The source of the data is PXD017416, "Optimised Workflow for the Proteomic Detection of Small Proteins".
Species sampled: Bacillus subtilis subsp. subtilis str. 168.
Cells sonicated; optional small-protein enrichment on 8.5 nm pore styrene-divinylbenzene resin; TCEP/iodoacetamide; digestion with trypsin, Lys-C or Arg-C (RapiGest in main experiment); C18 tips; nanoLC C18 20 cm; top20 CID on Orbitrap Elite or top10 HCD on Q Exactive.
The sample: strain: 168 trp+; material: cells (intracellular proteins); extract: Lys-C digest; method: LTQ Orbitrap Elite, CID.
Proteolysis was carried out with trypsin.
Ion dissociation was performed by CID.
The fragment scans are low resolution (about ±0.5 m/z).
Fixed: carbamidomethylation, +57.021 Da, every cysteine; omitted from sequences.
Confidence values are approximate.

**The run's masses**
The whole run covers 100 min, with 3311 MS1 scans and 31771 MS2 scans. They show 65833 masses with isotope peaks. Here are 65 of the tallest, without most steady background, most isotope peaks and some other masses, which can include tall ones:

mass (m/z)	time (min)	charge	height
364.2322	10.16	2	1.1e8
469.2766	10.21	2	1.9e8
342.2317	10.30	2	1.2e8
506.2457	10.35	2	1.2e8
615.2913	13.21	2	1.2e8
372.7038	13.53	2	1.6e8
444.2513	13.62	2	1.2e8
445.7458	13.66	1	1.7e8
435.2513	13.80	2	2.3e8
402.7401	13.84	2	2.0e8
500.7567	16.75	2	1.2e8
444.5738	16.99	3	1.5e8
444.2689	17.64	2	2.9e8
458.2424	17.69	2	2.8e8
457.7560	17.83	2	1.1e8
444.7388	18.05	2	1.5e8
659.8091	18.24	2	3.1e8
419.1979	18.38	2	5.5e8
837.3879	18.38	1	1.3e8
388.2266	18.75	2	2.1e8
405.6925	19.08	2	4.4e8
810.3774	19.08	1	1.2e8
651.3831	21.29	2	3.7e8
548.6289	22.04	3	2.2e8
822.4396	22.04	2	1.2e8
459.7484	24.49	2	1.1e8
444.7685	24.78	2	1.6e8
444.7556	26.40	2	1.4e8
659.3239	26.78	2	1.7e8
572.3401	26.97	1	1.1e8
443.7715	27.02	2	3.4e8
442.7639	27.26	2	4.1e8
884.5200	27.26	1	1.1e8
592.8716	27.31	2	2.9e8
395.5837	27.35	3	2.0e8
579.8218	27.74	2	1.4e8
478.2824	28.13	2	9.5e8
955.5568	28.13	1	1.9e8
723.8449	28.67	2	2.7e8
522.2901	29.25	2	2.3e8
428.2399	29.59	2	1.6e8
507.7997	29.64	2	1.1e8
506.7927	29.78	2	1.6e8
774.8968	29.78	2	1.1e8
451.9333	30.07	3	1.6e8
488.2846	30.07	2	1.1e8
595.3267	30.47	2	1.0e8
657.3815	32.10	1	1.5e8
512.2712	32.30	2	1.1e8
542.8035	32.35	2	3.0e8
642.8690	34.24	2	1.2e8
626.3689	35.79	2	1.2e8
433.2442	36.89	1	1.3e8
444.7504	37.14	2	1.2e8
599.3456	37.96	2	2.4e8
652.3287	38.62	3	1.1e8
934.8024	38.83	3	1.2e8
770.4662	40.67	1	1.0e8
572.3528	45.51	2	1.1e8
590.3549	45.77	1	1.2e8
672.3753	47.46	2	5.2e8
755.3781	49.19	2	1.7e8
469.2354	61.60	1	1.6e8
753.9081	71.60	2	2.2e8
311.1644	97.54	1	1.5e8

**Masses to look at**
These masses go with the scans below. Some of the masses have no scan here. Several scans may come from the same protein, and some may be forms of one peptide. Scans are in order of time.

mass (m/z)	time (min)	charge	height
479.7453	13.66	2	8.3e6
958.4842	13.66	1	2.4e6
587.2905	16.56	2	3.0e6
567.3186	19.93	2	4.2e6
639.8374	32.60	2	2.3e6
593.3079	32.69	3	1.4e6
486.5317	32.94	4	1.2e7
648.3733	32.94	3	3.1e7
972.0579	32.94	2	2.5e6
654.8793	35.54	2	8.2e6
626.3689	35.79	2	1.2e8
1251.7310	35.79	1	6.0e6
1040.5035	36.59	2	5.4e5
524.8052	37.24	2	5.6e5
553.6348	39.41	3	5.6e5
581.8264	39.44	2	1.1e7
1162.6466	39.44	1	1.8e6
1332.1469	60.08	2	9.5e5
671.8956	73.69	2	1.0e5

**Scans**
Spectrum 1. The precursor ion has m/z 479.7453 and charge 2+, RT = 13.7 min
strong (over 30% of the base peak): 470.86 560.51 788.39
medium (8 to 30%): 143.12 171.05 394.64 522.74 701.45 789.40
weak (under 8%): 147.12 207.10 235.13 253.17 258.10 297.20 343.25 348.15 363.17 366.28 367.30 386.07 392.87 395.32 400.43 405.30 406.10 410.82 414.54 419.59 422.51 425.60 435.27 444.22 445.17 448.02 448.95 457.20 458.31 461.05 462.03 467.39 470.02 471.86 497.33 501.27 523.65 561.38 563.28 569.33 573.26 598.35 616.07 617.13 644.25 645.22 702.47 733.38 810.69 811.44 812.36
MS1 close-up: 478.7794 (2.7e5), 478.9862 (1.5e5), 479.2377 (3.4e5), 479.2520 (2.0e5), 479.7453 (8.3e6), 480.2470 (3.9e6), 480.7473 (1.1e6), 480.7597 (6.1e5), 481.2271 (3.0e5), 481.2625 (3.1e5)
Fragment matches:
m/z 343.25: y3 +PVK
m/z 573.26: y5 +DD
m/z 644.25: y6 +A
m/z 701.45: y7 +G
m/z 788.39: y8 +S
m/z 394.64: y8^2+
m/z 444.22: y9^2+ +V
m/z 171.05: b2 +AV
m/z 258.10: b3 +S
m/z 616.07: b7
m/z 812.36: b9 +PV
m/z 143.12: a2
m/z 470.86: precursor-18^2+
m/z 617.13: b7 isotope
m/z 645.22: y6 isotope
m/z 702.47: y7 isotope
m/z 789.40: y8 isotope
Top candidate: AVSGADDPVK
Conf.: 99%
Also possible: none

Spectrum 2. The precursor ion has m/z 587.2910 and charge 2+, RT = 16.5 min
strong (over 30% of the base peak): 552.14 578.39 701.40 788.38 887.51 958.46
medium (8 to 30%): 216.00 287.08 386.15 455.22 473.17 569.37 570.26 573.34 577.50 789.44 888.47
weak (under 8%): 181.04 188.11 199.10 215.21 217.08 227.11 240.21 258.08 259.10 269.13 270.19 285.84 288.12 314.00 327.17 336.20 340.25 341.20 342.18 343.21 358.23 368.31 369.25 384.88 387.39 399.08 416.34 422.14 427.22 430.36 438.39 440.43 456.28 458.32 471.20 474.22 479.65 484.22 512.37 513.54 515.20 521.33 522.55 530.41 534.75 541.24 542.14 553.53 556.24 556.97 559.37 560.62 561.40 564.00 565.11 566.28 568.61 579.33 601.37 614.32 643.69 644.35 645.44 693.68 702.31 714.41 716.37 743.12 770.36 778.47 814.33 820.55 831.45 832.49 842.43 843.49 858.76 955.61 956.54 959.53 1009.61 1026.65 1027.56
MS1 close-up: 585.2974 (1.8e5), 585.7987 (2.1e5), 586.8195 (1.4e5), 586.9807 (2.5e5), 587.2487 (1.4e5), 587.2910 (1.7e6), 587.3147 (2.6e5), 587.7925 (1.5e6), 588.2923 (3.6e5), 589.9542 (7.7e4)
Against scan 1, the neutral mass is about 215.09 Da heavier. The peaks in common include that scan's y3, y5, y6, y7 and y8. Moved by the same mass: scan 1's b2 to 386.15 (b4 here), b3 to 473.17 (b5 here), b7 to 831.45 (b9 here).
Fragment matches:
m/z 343.21: y3 +PVK
m/z 458.32: y4 +D
m/z 573.34: y5 +D
m/z 644.35: y6 +A
m/z 701.40: y7 +G
m/z 788.38: y8 +S
m/z 887.51: y9 +V
m/z 958.46: y10 +A
m/z 216.00: b2 +NT
m/z 287.08: b3 +A
m/z 386.15: b4 +V
m/z 473.17: b5 +S
m/z 716.37: b8 +GAD
m/z 831.45: b9 +D
m/z 556.24: y5-17
m/z 199.10: b2-17
m/z 269.13: b3-18
m/z 368.31: b4-18
m/z 455.22: b5-18
m/z 512.37: b6-18
m/z 188.11: a2
m/z 259.10: a3
m/z 578.39: precursor-18^2+
m/z 474.22: b5 isotope
m/z 513.54: b6-18 isotope
m/z 645.44: y6 isotope
m/z 702.31: y7 isotope
m/z 789.44: y8 isotope
m/z 832.49: b9 isotope
m/z 888.47: y9 isotope
m/z 959.53: y10 isotope
Top candidate: NTAVSGADDPVK
Conf.: 99%
Also possible: none

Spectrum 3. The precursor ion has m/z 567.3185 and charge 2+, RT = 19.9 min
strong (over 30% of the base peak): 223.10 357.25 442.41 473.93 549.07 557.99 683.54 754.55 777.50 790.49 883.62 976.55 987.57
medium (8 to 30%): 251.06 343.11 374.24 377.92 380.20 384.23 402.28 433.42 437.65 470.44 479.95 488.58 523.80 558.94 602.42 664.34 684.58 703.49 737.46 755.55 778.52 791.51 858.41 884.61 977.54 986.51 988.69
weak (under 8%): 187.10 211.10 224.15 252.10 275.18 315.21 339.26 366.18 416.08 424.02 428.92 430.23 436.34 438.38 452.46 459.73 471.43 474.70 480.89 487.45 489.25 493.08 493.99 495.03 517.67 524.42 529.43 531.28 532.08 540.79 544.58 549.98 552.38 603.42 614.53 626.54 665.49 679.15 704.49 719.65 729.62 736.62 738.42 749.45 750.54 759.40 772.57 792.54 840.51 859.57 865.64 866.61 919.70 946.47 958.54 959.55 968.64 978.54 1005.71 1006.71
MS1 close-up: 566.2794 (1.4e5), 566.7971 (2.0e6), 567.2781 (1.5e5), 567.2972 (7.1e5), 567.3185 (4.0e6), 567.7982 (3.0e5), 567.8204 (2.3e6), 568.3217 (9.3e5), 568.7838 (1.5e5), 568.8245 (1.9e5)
Fragment matches:
m/z 357.25: y3 +PLK
m/z 470.44: y4 +I
m/z 626.54: y5 +R
m/z 683.54: y6 +G
m/z 754.55: y7 +A
m/z 377.92: y7^2+
m/z 883.62: y8 +E
m/z 442.41: y8^2+
m/z 523.80: y9^2+ +Y
m/z 251.06: b2 +SY
m/z 380.20: b3 +E
m/z 664.34: b6 +AGR
m/z 777.50: b7 +I
m/z 987.57: b9 +PL
m/z 339.26: y3-18
m/z 865.64: y8-18
m/z 759.40: b7-18
m/z 223.10: a2
m/z 749.45: a7
m/z 557.99: precursor-18^2+
m/z 684.58: y6 isotope
m/z 755.55: y7 isotope
m/z 778.52: b7 isotope
m/z 884.61: y8 isotope
m/z 988.69: b9 isotope
Top candidate: SYEAGRIPLK
Conf.: 99%
Also possible: none

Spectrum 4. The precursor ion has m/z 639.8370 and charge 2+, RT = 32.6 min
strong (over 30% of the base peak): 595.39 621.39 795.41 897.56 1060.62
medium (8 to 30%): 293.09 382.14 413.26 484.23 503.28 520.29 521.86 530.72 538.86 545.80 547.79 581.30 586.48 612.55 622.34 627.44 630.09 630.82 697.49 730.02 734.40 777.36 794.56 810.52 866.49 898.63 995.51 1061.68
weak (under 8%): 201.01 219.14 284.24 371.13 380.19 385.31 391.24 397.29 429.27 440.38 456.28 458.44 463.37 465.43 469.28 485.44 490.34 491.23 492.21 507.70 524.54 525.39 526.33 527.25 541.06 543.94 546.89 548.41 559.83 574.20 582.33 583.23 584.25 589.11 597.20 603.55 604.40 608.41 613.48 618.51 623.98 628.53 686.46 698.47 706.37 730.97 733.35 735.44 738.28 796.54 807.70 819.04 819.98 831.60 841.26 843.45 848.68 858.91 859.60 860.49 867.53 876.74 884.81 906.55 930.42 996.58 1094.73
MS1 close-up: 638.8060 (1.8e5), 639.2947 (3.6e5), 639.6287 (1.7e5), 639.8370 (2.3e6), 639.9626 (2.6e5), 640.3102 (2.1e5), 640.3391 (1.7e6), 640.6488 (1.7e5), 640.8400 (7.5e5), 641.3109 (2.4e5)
Fragment matches:
m/z 219.14: y2 +EA
m/z 382.14: y3 +Y
m/z 469.28: y4 +S
m/z 582.33: y5 +L
m/z 795.41: y7 +GR
m/z 866.49: y8 +A
m/z 995.51: y9 +E
m/z 547.79: y10^2+ +V
m/z 284.24: b3 +LAV
m/z 413.26: b4 +E
m/z 484.23: b5 +A
m/z 697.49: b7 +GR
m/z 810.52: b8 +L
m/z 897.56: b9 +S
m/z 1060.62: b10 +Y
m/z 595.39: b11^2+ +E
m/z 777.36: y7-18
m/z 538.86: y10-18^2+
m/z 385.31: a4
m/z 456.28: a5
m/z 630.82: precursor-18^2+
m/z 583.23: y5 isotope
m/z 698.47: b7 isotope
m/z 796.54: y7 isotope
m/z 867.53: y8 isotope
m/z 898.63: b9 isotope
m/z 996.58: y9 isotope
m/z 1061.68: b10 isotope
Top candidate: LAVEAGRLSYEA
Conf.: 99%
Also possible: none

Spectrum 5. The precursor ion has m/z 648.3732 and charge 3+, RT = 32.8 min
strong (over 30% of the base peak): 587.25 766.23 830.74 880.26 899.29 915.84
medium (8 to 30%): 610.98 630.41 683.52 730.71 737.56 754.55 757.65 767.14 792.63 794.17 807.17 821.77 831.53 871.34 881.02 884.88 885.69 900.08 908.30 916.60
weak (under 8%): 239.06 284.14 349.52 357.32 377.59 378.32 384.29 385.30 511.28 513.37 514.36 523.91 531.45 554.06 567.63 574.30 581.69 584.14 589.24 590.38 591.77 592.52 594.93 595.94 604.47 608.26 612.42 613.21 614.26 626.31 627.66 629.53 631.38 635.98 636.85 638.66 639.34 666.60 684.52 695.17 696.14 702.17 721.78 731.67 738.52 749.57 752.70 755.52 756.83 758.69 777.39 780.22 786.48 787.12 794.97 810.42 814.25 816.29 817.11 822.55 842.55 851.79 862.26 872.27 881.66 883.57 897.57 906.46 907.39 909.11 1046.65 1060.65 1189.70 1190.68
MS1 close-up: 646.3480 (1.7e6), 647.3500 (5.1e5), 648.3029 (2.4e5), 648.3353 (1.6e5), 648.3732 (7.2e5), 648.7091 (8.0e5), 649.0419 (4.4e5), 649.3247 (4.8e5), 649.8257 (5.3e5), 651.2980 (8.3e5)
Against scan 4, the neutral mass is about 664.44 Da heavier. Shared peaks include that scan's b3, b8, b9 and b10. Shifted by that mass, divided by the ion's charge: scan 4's y2 to 883.57 (y8 here), y3 to 1046.65 (y9 here), y10^2+ to 880.26 (y16^2+ here).
Fragment matches:
m/z 357.32: y3 +PLK
m/z 683.52: y6 +GRI
m/z 754.55: y7 +A
m/z 883.57: y8 +E
m/z 1046.65: y9 +Y
m/z 730.71: y13^2+
m/z 766.23: y14^2+ +A
m/z 830.74: y15^2+ +E
m/z 880.26: y16^2+ +V
m/z 587.25: y16^3+
m/z 915.84: y17^2+ +A
m/z 610.98: y17^3+
m/z 284.14: b3 +LAV
m/z 810.42: b8
m/z 897.57: b9 +S
m/z 1060.65: b10 +Y
m/z 1189.70: b11 +E
m/z 794.17: b15^2+
m/z 899.29: b17^2+ +PL
m/z 737.56: b14^2+ or y7-17
m/z 684.52: y6 isotope
m/z 755.52: y7 isotope
m/z 1190.68: b11 isotope
Top candidate: LAVEAGRLSYEAGRIPLK
Conf.: 99%
Also possible: none

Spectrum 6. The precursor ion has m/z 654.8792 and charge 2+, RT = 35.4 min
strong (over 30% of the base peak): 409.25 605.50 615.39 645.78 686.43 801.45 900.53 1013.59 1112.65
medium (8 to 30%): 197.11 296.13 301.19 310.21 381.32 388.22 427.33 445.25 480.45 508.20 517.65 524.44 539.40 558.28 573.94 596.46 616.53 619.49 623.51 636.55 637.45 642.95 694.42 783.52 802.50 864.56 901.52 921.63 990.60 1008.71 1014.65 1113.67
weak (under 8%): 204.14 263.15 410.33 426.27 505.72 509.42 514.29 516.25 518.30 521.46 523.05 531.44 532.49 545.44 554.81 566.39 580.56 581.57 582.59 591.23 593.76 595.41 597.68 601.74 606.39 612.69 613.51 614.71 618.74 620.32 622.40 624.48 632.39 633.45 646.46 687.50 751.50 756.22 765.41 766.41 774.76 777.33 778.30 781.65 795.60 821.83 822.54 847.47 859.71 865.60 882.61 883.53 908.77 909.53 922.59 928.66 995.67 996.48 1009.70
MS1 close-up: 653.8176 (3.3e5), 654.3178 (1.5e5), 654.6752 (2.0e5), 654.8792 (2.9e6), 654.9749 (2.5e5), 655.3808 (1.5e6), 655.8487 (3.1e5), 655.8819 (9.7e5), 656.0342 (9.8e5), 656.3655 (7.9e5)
Fragment matches: no assignments
Top candidate: none found

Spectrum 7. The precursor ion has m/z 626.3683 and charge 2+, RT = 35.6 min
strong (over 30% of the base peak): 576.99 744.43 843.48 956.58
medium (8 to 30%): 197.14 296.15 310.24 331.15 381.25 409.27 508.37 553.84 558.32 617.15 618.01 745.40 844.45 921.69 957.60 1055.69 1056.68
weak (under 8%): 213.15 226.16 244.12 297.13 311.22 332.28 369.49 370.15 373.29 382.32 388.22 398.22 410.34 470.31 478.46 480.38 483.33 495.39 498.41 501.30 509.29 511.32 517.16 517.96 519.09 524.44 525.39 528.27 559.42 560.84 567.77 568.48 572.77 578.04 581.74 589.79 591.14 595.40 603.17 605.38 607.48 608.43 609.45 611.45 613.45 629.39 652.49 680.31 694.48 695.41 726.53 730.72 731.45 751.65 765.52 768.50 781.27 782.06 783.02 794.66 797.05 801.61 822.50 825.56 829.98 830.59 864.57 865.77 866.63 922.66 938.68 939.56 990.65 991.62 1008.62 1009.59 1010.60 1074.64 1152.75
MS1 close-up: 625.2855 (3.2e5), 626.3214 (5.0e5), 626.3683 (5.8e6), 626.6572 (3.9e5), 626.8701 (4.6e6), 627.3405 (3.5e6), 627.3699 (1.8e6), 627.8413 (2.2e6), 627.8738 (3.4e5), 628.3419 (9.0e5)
Fragment matches:
m/z 244.12: y2 +PK
m/z 331.15: y3 +S
m/z 388.22: y4 +G
m/z 501.30: y5 +I
m/z 558.32: y6 +G
m/z 744.43: y8 +DA
m/z 843.48: y9 +V
m/z 956.58: y10 +I
m/z 1055.69: y11 +V
m/z 1152.75: y12 +P
m/z 576.99: y12^2+
m/z 197.14: b2 +VP
m/z 296.15: b3 +V
m/z 409.27: b4 +I
m/z 508.37: b5 +V
m/z 694.48: b7 +DA
m/z 864.57: b9 +GI
m/z 921.69: b10 +G
m/z 1008.62: b11 +S
m/z 226.16: y2-18
m/z 370.15: y4-18
m/z 483.33: y5-18
m/z 611.45: y7-18
m/z 825.56: y9-18
m/z 990.65: b11-18
m/z 381.25: a4
m/z 480.38: a5
m/z 617.15: precursor-18^2+
m/z 410.34: b4 isotope
m/z 509.29: b5 isotope
m/z 559.42: y6 isotope
m/z 695.41: b7 isotope
m/z 745.40: y8 isotope
m/z 844.45: y9 isotope
m/z 922.66: b10 isotope
m/z 957.60: y10 isotope
m/z 991.62: b11-18 isotope
m/z 1056.68: y11 isotope
Top candidate: VPVIVDAGIGSPK
Conf.: 99%
Also possible: none

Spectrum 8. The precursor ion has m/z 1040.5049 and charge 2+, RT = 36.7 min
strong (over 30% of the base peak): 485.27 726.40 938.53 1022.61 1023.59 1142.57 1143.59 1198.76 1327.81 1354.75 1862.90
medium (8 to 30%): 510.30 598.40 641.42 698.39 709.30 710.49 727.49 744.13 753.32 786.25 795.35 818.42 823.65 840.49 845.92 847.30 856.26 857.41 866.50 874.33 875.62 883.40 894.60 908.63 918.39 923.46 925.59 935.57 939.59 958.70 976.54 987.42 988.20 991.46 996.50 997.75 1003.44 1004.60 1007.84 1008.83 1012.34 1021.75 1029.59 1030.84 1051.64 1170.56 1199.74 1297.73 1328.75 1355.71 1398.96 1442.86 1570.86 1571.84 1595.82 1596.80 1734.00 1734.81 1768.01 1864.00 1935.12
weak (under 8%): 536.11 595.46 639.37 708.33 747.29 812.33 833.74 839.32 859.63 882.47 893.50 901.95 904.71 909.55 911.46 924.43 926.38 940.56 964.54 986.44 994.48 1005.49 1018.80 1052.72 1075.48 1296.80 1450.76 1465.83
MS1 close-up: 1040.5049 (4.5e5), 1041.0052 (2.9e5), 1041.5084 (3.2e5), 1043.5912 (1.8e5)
Fragment matches:
m/z 510.30: y4
m/z 639.37: y5 +E
m/z 753.32: y6 +N
m/z 882.47: y7 +E
m/z 1029.59: y8 +F
m/z 1142.57: y9 +L
m/z 1354.75: y11 +PD
m/z 1595.82: y13 +IQ
m/z 1768.01: y15 +GD
m/z 485.27: b5
m/z 598.40: b6 +I
m/z 726.40: b7 +Q
m/z 938.53: b9 +PD
m/z 1051.64: b10 +L
m/z 1198.76: b11 +F
m/z 1327.81: b12 +E
m/z 1570.86: b14 +NE
m/z 1734.00: b15 +Y
m/z 1862.90: b16 +E
m/z 1465.83: y12-17
m/z 708.33: b7-18
m/z 698.39: a7
m/z 727.49: b7 isotope
m/z 939.59: b9 isotope
m/z 1052.72: b10 isotope
m/z 1143.59: y9 isotope
m/z 1199.74: b11 isotope
m/z 1328.75: b12 isotope
m/z 1355.71: y11 isotope
m/z 1571.84: b14 isotope
m/z 1596.80: y13 isotope
m/z 1734.81: b15 isotope
m/z 1864.00: b16 isotope
Top candidate: GVRGDIQPDLFENEYEAK
Conf.: 99%
Also possible: none

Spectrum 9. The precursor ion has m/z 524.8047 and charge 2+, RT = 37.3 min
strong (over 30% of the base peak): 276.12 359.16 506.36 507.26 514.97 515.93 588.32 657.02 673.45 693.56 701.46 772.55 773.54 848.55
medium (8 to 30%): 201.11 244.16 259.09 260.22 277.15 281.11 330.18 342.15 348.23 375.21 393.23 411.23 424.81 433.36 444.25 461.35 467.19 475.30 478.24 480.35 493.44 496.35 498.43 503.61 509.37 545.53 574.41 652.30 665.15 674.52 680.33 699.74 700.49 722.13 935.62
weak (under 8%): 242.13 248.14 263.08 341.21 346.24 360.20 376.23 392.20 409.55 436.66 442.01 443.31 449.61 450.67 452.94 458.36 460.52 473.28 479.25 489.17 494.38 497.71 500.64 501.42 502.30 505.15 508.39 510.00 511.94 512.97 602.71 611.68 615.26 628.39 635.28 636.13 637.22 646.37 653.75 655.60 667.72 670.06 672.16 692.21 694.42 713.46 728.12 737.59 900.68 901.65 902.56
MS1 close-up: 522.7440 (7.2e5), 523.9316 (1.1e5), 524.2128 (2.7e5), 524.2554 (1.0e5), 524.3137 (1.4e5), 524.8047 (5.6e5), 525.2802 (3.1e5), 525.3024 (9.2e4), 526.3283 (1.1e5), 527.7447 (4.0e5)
Fragment matches:
m/z 346.24: y3 +QAK
m/z 475.30: y4 +E
m/z 588.32: y5 +I
m/z 701.46: y6 +I
m/z 848.55: y7 +F
m/z 424.81: y7^2+
m/z 935.62: y8 +S
m/z 201.11: b2 +LS
m/z 348.23: b3 +F
m/z 461.35: b4 +I
m/z 574.41: b5 +I
m/z 902.56: b8 +EQA
m/z 330.18: b3-18
m/z 443.31: b4-18
m/z 433.36: a4
Top candidate: LSFIIEQAK
Conf.: 99%
Also possible: none

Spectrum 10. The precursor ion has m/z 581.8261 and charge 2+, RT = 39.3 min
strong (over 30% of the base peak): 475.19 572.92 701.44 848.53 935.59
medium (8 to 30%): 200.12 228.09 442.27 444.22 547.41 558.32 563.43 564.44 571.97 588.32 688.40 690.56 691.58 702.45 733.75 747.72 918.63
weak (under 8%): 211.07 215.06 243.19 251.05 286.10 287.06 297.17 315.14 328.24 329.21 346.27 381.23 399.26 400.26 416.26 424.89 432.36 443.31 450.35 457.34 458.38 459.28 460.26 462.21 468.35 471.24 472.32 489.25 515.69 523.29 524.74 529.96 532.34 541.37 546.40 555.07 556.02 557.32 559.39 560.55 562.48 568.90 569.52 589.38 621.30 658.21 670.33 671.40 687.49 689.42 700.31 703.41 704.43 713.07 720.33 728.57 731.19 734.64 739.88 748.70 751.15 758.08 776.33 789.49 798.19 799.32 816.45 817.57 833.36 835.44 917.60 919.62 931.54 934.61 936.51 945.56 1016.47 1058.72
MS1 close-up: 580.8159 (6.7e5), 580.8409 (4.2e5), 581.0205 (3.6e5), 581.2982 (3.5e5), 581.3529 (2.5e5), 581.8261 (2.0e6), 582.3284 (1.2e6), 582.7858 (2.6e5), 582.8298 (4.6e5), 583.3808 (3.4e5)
Against scan 9, the neutral mass is about 114.04 Da heavier. Recurring here: that scan's y3, y4, y5, y6, y7 and y8. Moved by the same mass: scan 9's b2 to 315.14 (b3 here), b3 to 462.21 (b4 here), b5 to 688.40 (b6 here), b8 to 1016.47 (b9 here).
Fragment matches:
m/z 346.27: y3 +QAK
m/z 475.19: y4 +E
m/z 588.32: y5 +I
m/z 701.44: y6 +I
m/z 848.53: y7 +F
m/z 935.59: y8 +S
m/z 228.09: b2 +NL
m/z 315.14: b3 +S
m/z 462.21: b4 +F
m/z 688.40: b6 +II
m/z 945.56: b8 +EQ
m/z 1016.47: b9 +A
m/z 328.24: y3-18
m/z 329.21: y3-17
m/z 211.07: b2-17
m/z 297.17: b3-18
m/z 444.22: b4-18
m/z 557.32: b5-18
m/z 558.32: b5-17
m/z 671.40: b6-17
m/z 200.12: a2 or y2-18
m/z 572.92: precursor-18^2+
m/z 589.38: y5 isotope
m/z 689.42: b6 isotope
m/z 702.45: y6 isotope
m/z 936.51: y8 isotope
Top candidate: NLSFIIEQAK
Conf.: 99%
Also possible: none

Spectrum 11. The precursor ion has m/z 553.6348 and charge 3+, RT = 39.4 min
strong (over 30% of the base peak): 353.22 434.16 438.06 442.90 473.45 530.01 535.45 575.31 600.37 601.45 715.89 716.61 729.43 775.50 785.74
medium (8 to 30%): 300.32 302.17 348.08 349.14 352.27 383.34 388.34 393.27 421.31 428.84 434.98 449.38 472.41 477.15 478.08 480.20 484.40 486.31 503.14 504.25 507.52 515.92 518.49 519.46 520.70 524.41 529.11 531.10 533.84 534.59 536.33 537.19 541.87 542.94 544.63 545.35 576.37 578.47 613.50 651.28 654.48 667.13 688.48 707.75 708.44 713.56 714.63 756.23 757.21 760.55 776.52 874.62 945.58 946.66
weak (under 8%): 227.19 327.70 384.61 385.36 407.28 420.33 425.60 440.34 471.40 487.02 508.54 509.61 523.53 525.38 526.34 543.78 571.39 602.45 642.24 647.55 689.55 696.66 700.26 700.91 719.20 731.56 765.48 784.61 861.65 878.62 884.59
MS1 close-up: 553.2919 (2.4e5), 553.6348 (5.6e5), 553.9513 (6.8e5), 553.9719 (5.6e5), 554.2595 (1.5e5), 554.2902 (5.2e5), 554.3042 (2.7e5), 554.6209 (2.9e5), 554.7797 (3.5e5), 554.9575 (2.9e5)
Fragment matches:
m/z 504.25: y4
m/z 575.31: y5 +A
m/z 688.48: y6 +L
m/z 775.50: y7 +S
m/z 388.34: y7^2+
m/z 874.62: y8 +V
m/z 438.06: y8^2+
m/z 530.01: y14^3+
m/z 654.48: b6
m/z 393.27: b7^2+ +M
m/z 884.59: b8 +V
m/z 442.90: b8^2+
m/z 578.47: b11^2+ +SLA
m/z 757.21: b14^2+ +DEI
m/z 576.37: y5 isotope
m/z 689.55: y6 isotope
m/z 776.52: y7 isotope
Top candidate: ANRLAQMVSLADEIK
Conf.: 99%
Also possible: none

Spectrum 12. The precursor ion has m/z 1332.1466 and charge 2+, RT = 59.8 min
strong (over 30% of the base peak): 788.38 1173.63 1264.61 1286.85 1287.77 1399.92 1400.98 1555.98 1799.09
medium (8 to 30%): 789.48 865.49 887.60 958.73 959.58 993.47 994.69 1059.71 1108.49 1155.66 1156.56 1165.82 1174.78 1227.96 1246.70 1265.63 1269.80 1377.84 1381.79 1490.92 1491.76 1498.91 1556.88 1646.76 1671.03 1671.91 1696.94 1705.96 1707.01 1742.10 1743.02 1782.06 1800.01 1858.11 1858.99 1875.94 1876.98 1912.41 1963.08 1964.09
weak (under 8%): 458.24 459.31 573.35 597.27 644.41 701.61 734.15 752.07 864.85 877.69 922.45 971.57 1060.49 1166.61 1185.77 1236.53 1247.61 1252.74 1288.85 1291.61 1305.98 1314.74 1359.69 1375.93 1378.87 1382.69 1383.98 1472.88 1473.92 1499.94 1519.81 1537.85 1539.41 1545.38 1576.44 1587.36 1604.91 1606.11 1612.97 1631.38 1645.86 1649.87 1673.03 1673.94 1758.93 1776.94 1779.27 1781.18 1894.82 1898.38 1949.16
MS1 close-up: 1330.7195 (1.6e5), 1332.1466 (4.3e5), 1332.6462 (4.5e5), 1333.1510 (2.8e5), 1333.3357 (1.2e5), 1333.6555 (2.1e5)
Against scan 2, the neutral mass is about 1489.71 Da heavier. Recurring here: that scan's y4, y5, y6, y7, y8, y9 and y10. Moved by the same mass: that scan's b2 to 1705.96 (b17 here), b3 to 1776.94 (b18 here), b4 to 1875.94 (b19 here), b5 to 1963.08 (b20 here).
Fragment matches:
m/z 458.24: y4
m/z 573.35: y5 +D
m/z 644.41: y6 +A
m/z 701.61: y7 +G
m/z 788.38: y8 +S
m/z 887.60: y9 +V
m/z 958.73: y10 +A
m/z 1059.71: y11 +T
m/z 1173.63: y12 +N
m/z 1286.85: y13 +L
m/z 1399.92: y14 +L
m/z 1498.91: y15 +V
m/z 1555.98: y16 +G
m/z 1671.03: y17 +D
m/z 1742.10: y18 +A
m/z 1799.09: y19 +G
m/z 865.49: b8
m/z 922.45: b9 +G
m/z 993.47: b10 +A
m/z 1108.49: b11 +D
m/z 1165.82: b12 +G
m/z 1264.61: b13 +V
m/z 1377.84: b14 +L
m/z 1490.92: b15 +L
m/z 1604.91: b16 +N
m/z 1705.96: b17 +T
m/z 1776.94: b18 +A
m/z 1875.94: b19 +V
m/z 1963.08: b20 +S
m/z 1155.66: y12-18
m/z 1156.56: y12-17
m/z 1269.80: y13-17
m/z 1381.79: y14-18
m/z 1537.85: y16-18
m/z 1781.18: y19-18
m/z 1782.06: y19-17
m/z 1246.70: b13-18
m/z 1359.69: b14-18
m/z 1472.88: b15-18
m/z 1758.93: b18-18
m/z 1858.11: b19-18
m/z 789.48: y8 isotope
m/z 1174.78: y12 isotope
m/z 1247.61: b13-18 isotope
m/z 1265.63: b13 isotope
m/z 1287.77: y13 isotope
m/z 1378.87: b14 isotope
m/z 1382.69: y14-18 isotope
m/z 1400.98: y14 isotope
m/z 1473.92: b15-18 isotope
m/z 1491.76: b15 isotope
m/z 1499.94: y15 isotope
m/z 1556.88: y16 isotope
m/z 1671.91: y17 isotope
m/z 1707.01: b17 isotope
m/z 1743.02: y18 isotope
m/z 1800.01: y19 isotope
m/z 1858.99: b19-18 isotope
m/z 1876.98: b19 isotope
m/z 1964.09: b20 isotope
Top candidate: DAAYAMELGADGVLLNTAVSGADDPVK
Conf.: 99%
Also possible: none

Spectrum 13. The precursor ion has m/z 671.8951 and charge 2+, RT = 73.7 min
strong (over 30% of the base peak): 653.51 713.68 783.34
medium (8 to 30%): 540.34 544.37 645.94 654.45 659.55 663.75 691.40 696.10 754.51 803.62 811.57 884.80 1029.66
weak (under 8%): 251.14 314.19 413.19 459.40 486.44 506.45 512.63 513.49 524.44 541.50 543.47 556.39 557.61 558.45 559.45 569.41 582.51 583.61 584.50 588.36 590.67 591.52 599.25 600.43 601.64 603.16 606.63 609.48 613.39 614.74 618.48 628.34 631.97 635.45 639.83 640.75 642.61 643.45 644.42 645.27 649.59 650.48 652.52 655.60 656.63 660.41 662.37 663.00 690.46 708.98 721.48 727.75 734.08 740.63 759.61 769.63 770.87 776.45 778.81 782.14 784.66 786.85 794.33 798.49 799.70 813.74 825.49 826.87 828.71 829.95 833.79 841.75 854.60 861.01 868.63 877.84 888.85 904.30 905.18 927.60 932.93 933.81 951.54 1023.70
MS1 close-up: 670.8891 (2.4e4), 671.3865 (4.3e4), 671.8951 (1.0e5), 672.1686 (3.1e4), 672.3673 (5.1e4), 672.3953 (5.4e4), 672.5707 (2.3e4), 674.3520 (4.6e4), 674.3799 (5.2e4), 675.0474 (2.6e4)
Fragment matches:
m/z 690.46: y7
m/z 803.62: y8 +L
m/z 1029.66: y10 +PE
m/z 314.19: b3 +SLL
m/z 540.34: b5 +PE
m/z 653.51: b6 +L
m/z 1023.70: b10
m/z 635.45: b6-18
m/z 663.75: precursor-17^2+
m/z 654.45: b6 isotope
Top candidate: SLLPELSGLITSL
Conf.: 40%
Also possible: something unlisted (60%)

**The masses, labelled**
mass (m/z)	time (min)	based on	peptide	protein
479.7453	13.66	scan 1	AVSGADDPVK	thiG
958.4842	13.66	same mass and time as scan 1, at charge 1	AVSGADDPVK	thiG
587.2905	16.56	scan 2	NTAVSGADDPVK	thiG
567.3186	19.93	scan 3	SYEAGRIPLK	thiG
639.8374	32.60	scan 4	LAVEAGRLSYEA	thiG
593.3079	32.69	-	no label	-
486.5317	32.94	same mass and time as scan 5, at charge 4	LAVEAGRLSYEAGRIPLK	thiG
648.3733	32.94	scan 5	LAVEAGRLSYEAGRIPLK	thiG
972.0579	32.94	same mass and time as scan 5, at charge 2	LAVEAGRLSYEAGRIPLK	thiG
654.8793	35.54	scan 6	no label	-
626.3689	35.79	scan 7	VPVIVDAGIGSPK	thiG
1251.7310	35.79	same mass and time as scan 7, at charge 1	VPVIVDAGIGSPK	thiG
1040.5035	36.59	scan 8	GVRGDIQPDLFENEYEAK	glyS
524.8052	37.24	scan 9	LSFIIEQAK	thiG
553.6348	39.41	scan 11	ANRLAQMVSLADEIK	glyS
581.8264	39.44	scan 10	NLSFIIEQAK	thiG
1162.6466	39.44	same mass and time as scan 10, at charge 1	NLSFIIEQAK	thiG
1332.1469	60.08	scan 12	DAAYAMELGADGVLLNTAVSGADDPVK	thiG
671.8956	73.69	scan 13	SLLPELSGLITSL (only a guess)	glyS, if the peptide is right

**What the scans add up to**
- Scans 1, 2, 3, 4, 5, 7, 9, 10 and 12: 9 peptides of Thiazole synthase (thiG, O31618). These scans cover residues 169-218 and 225-242 of its 256 residues.
- Scans 8 and 11: 2 peptides of Glycine--tRNA ligase beta subunit (glyS, P54381). These scans cover residues 584-601 and 654-668 of its 679 residues. Scan 13 may belong here too.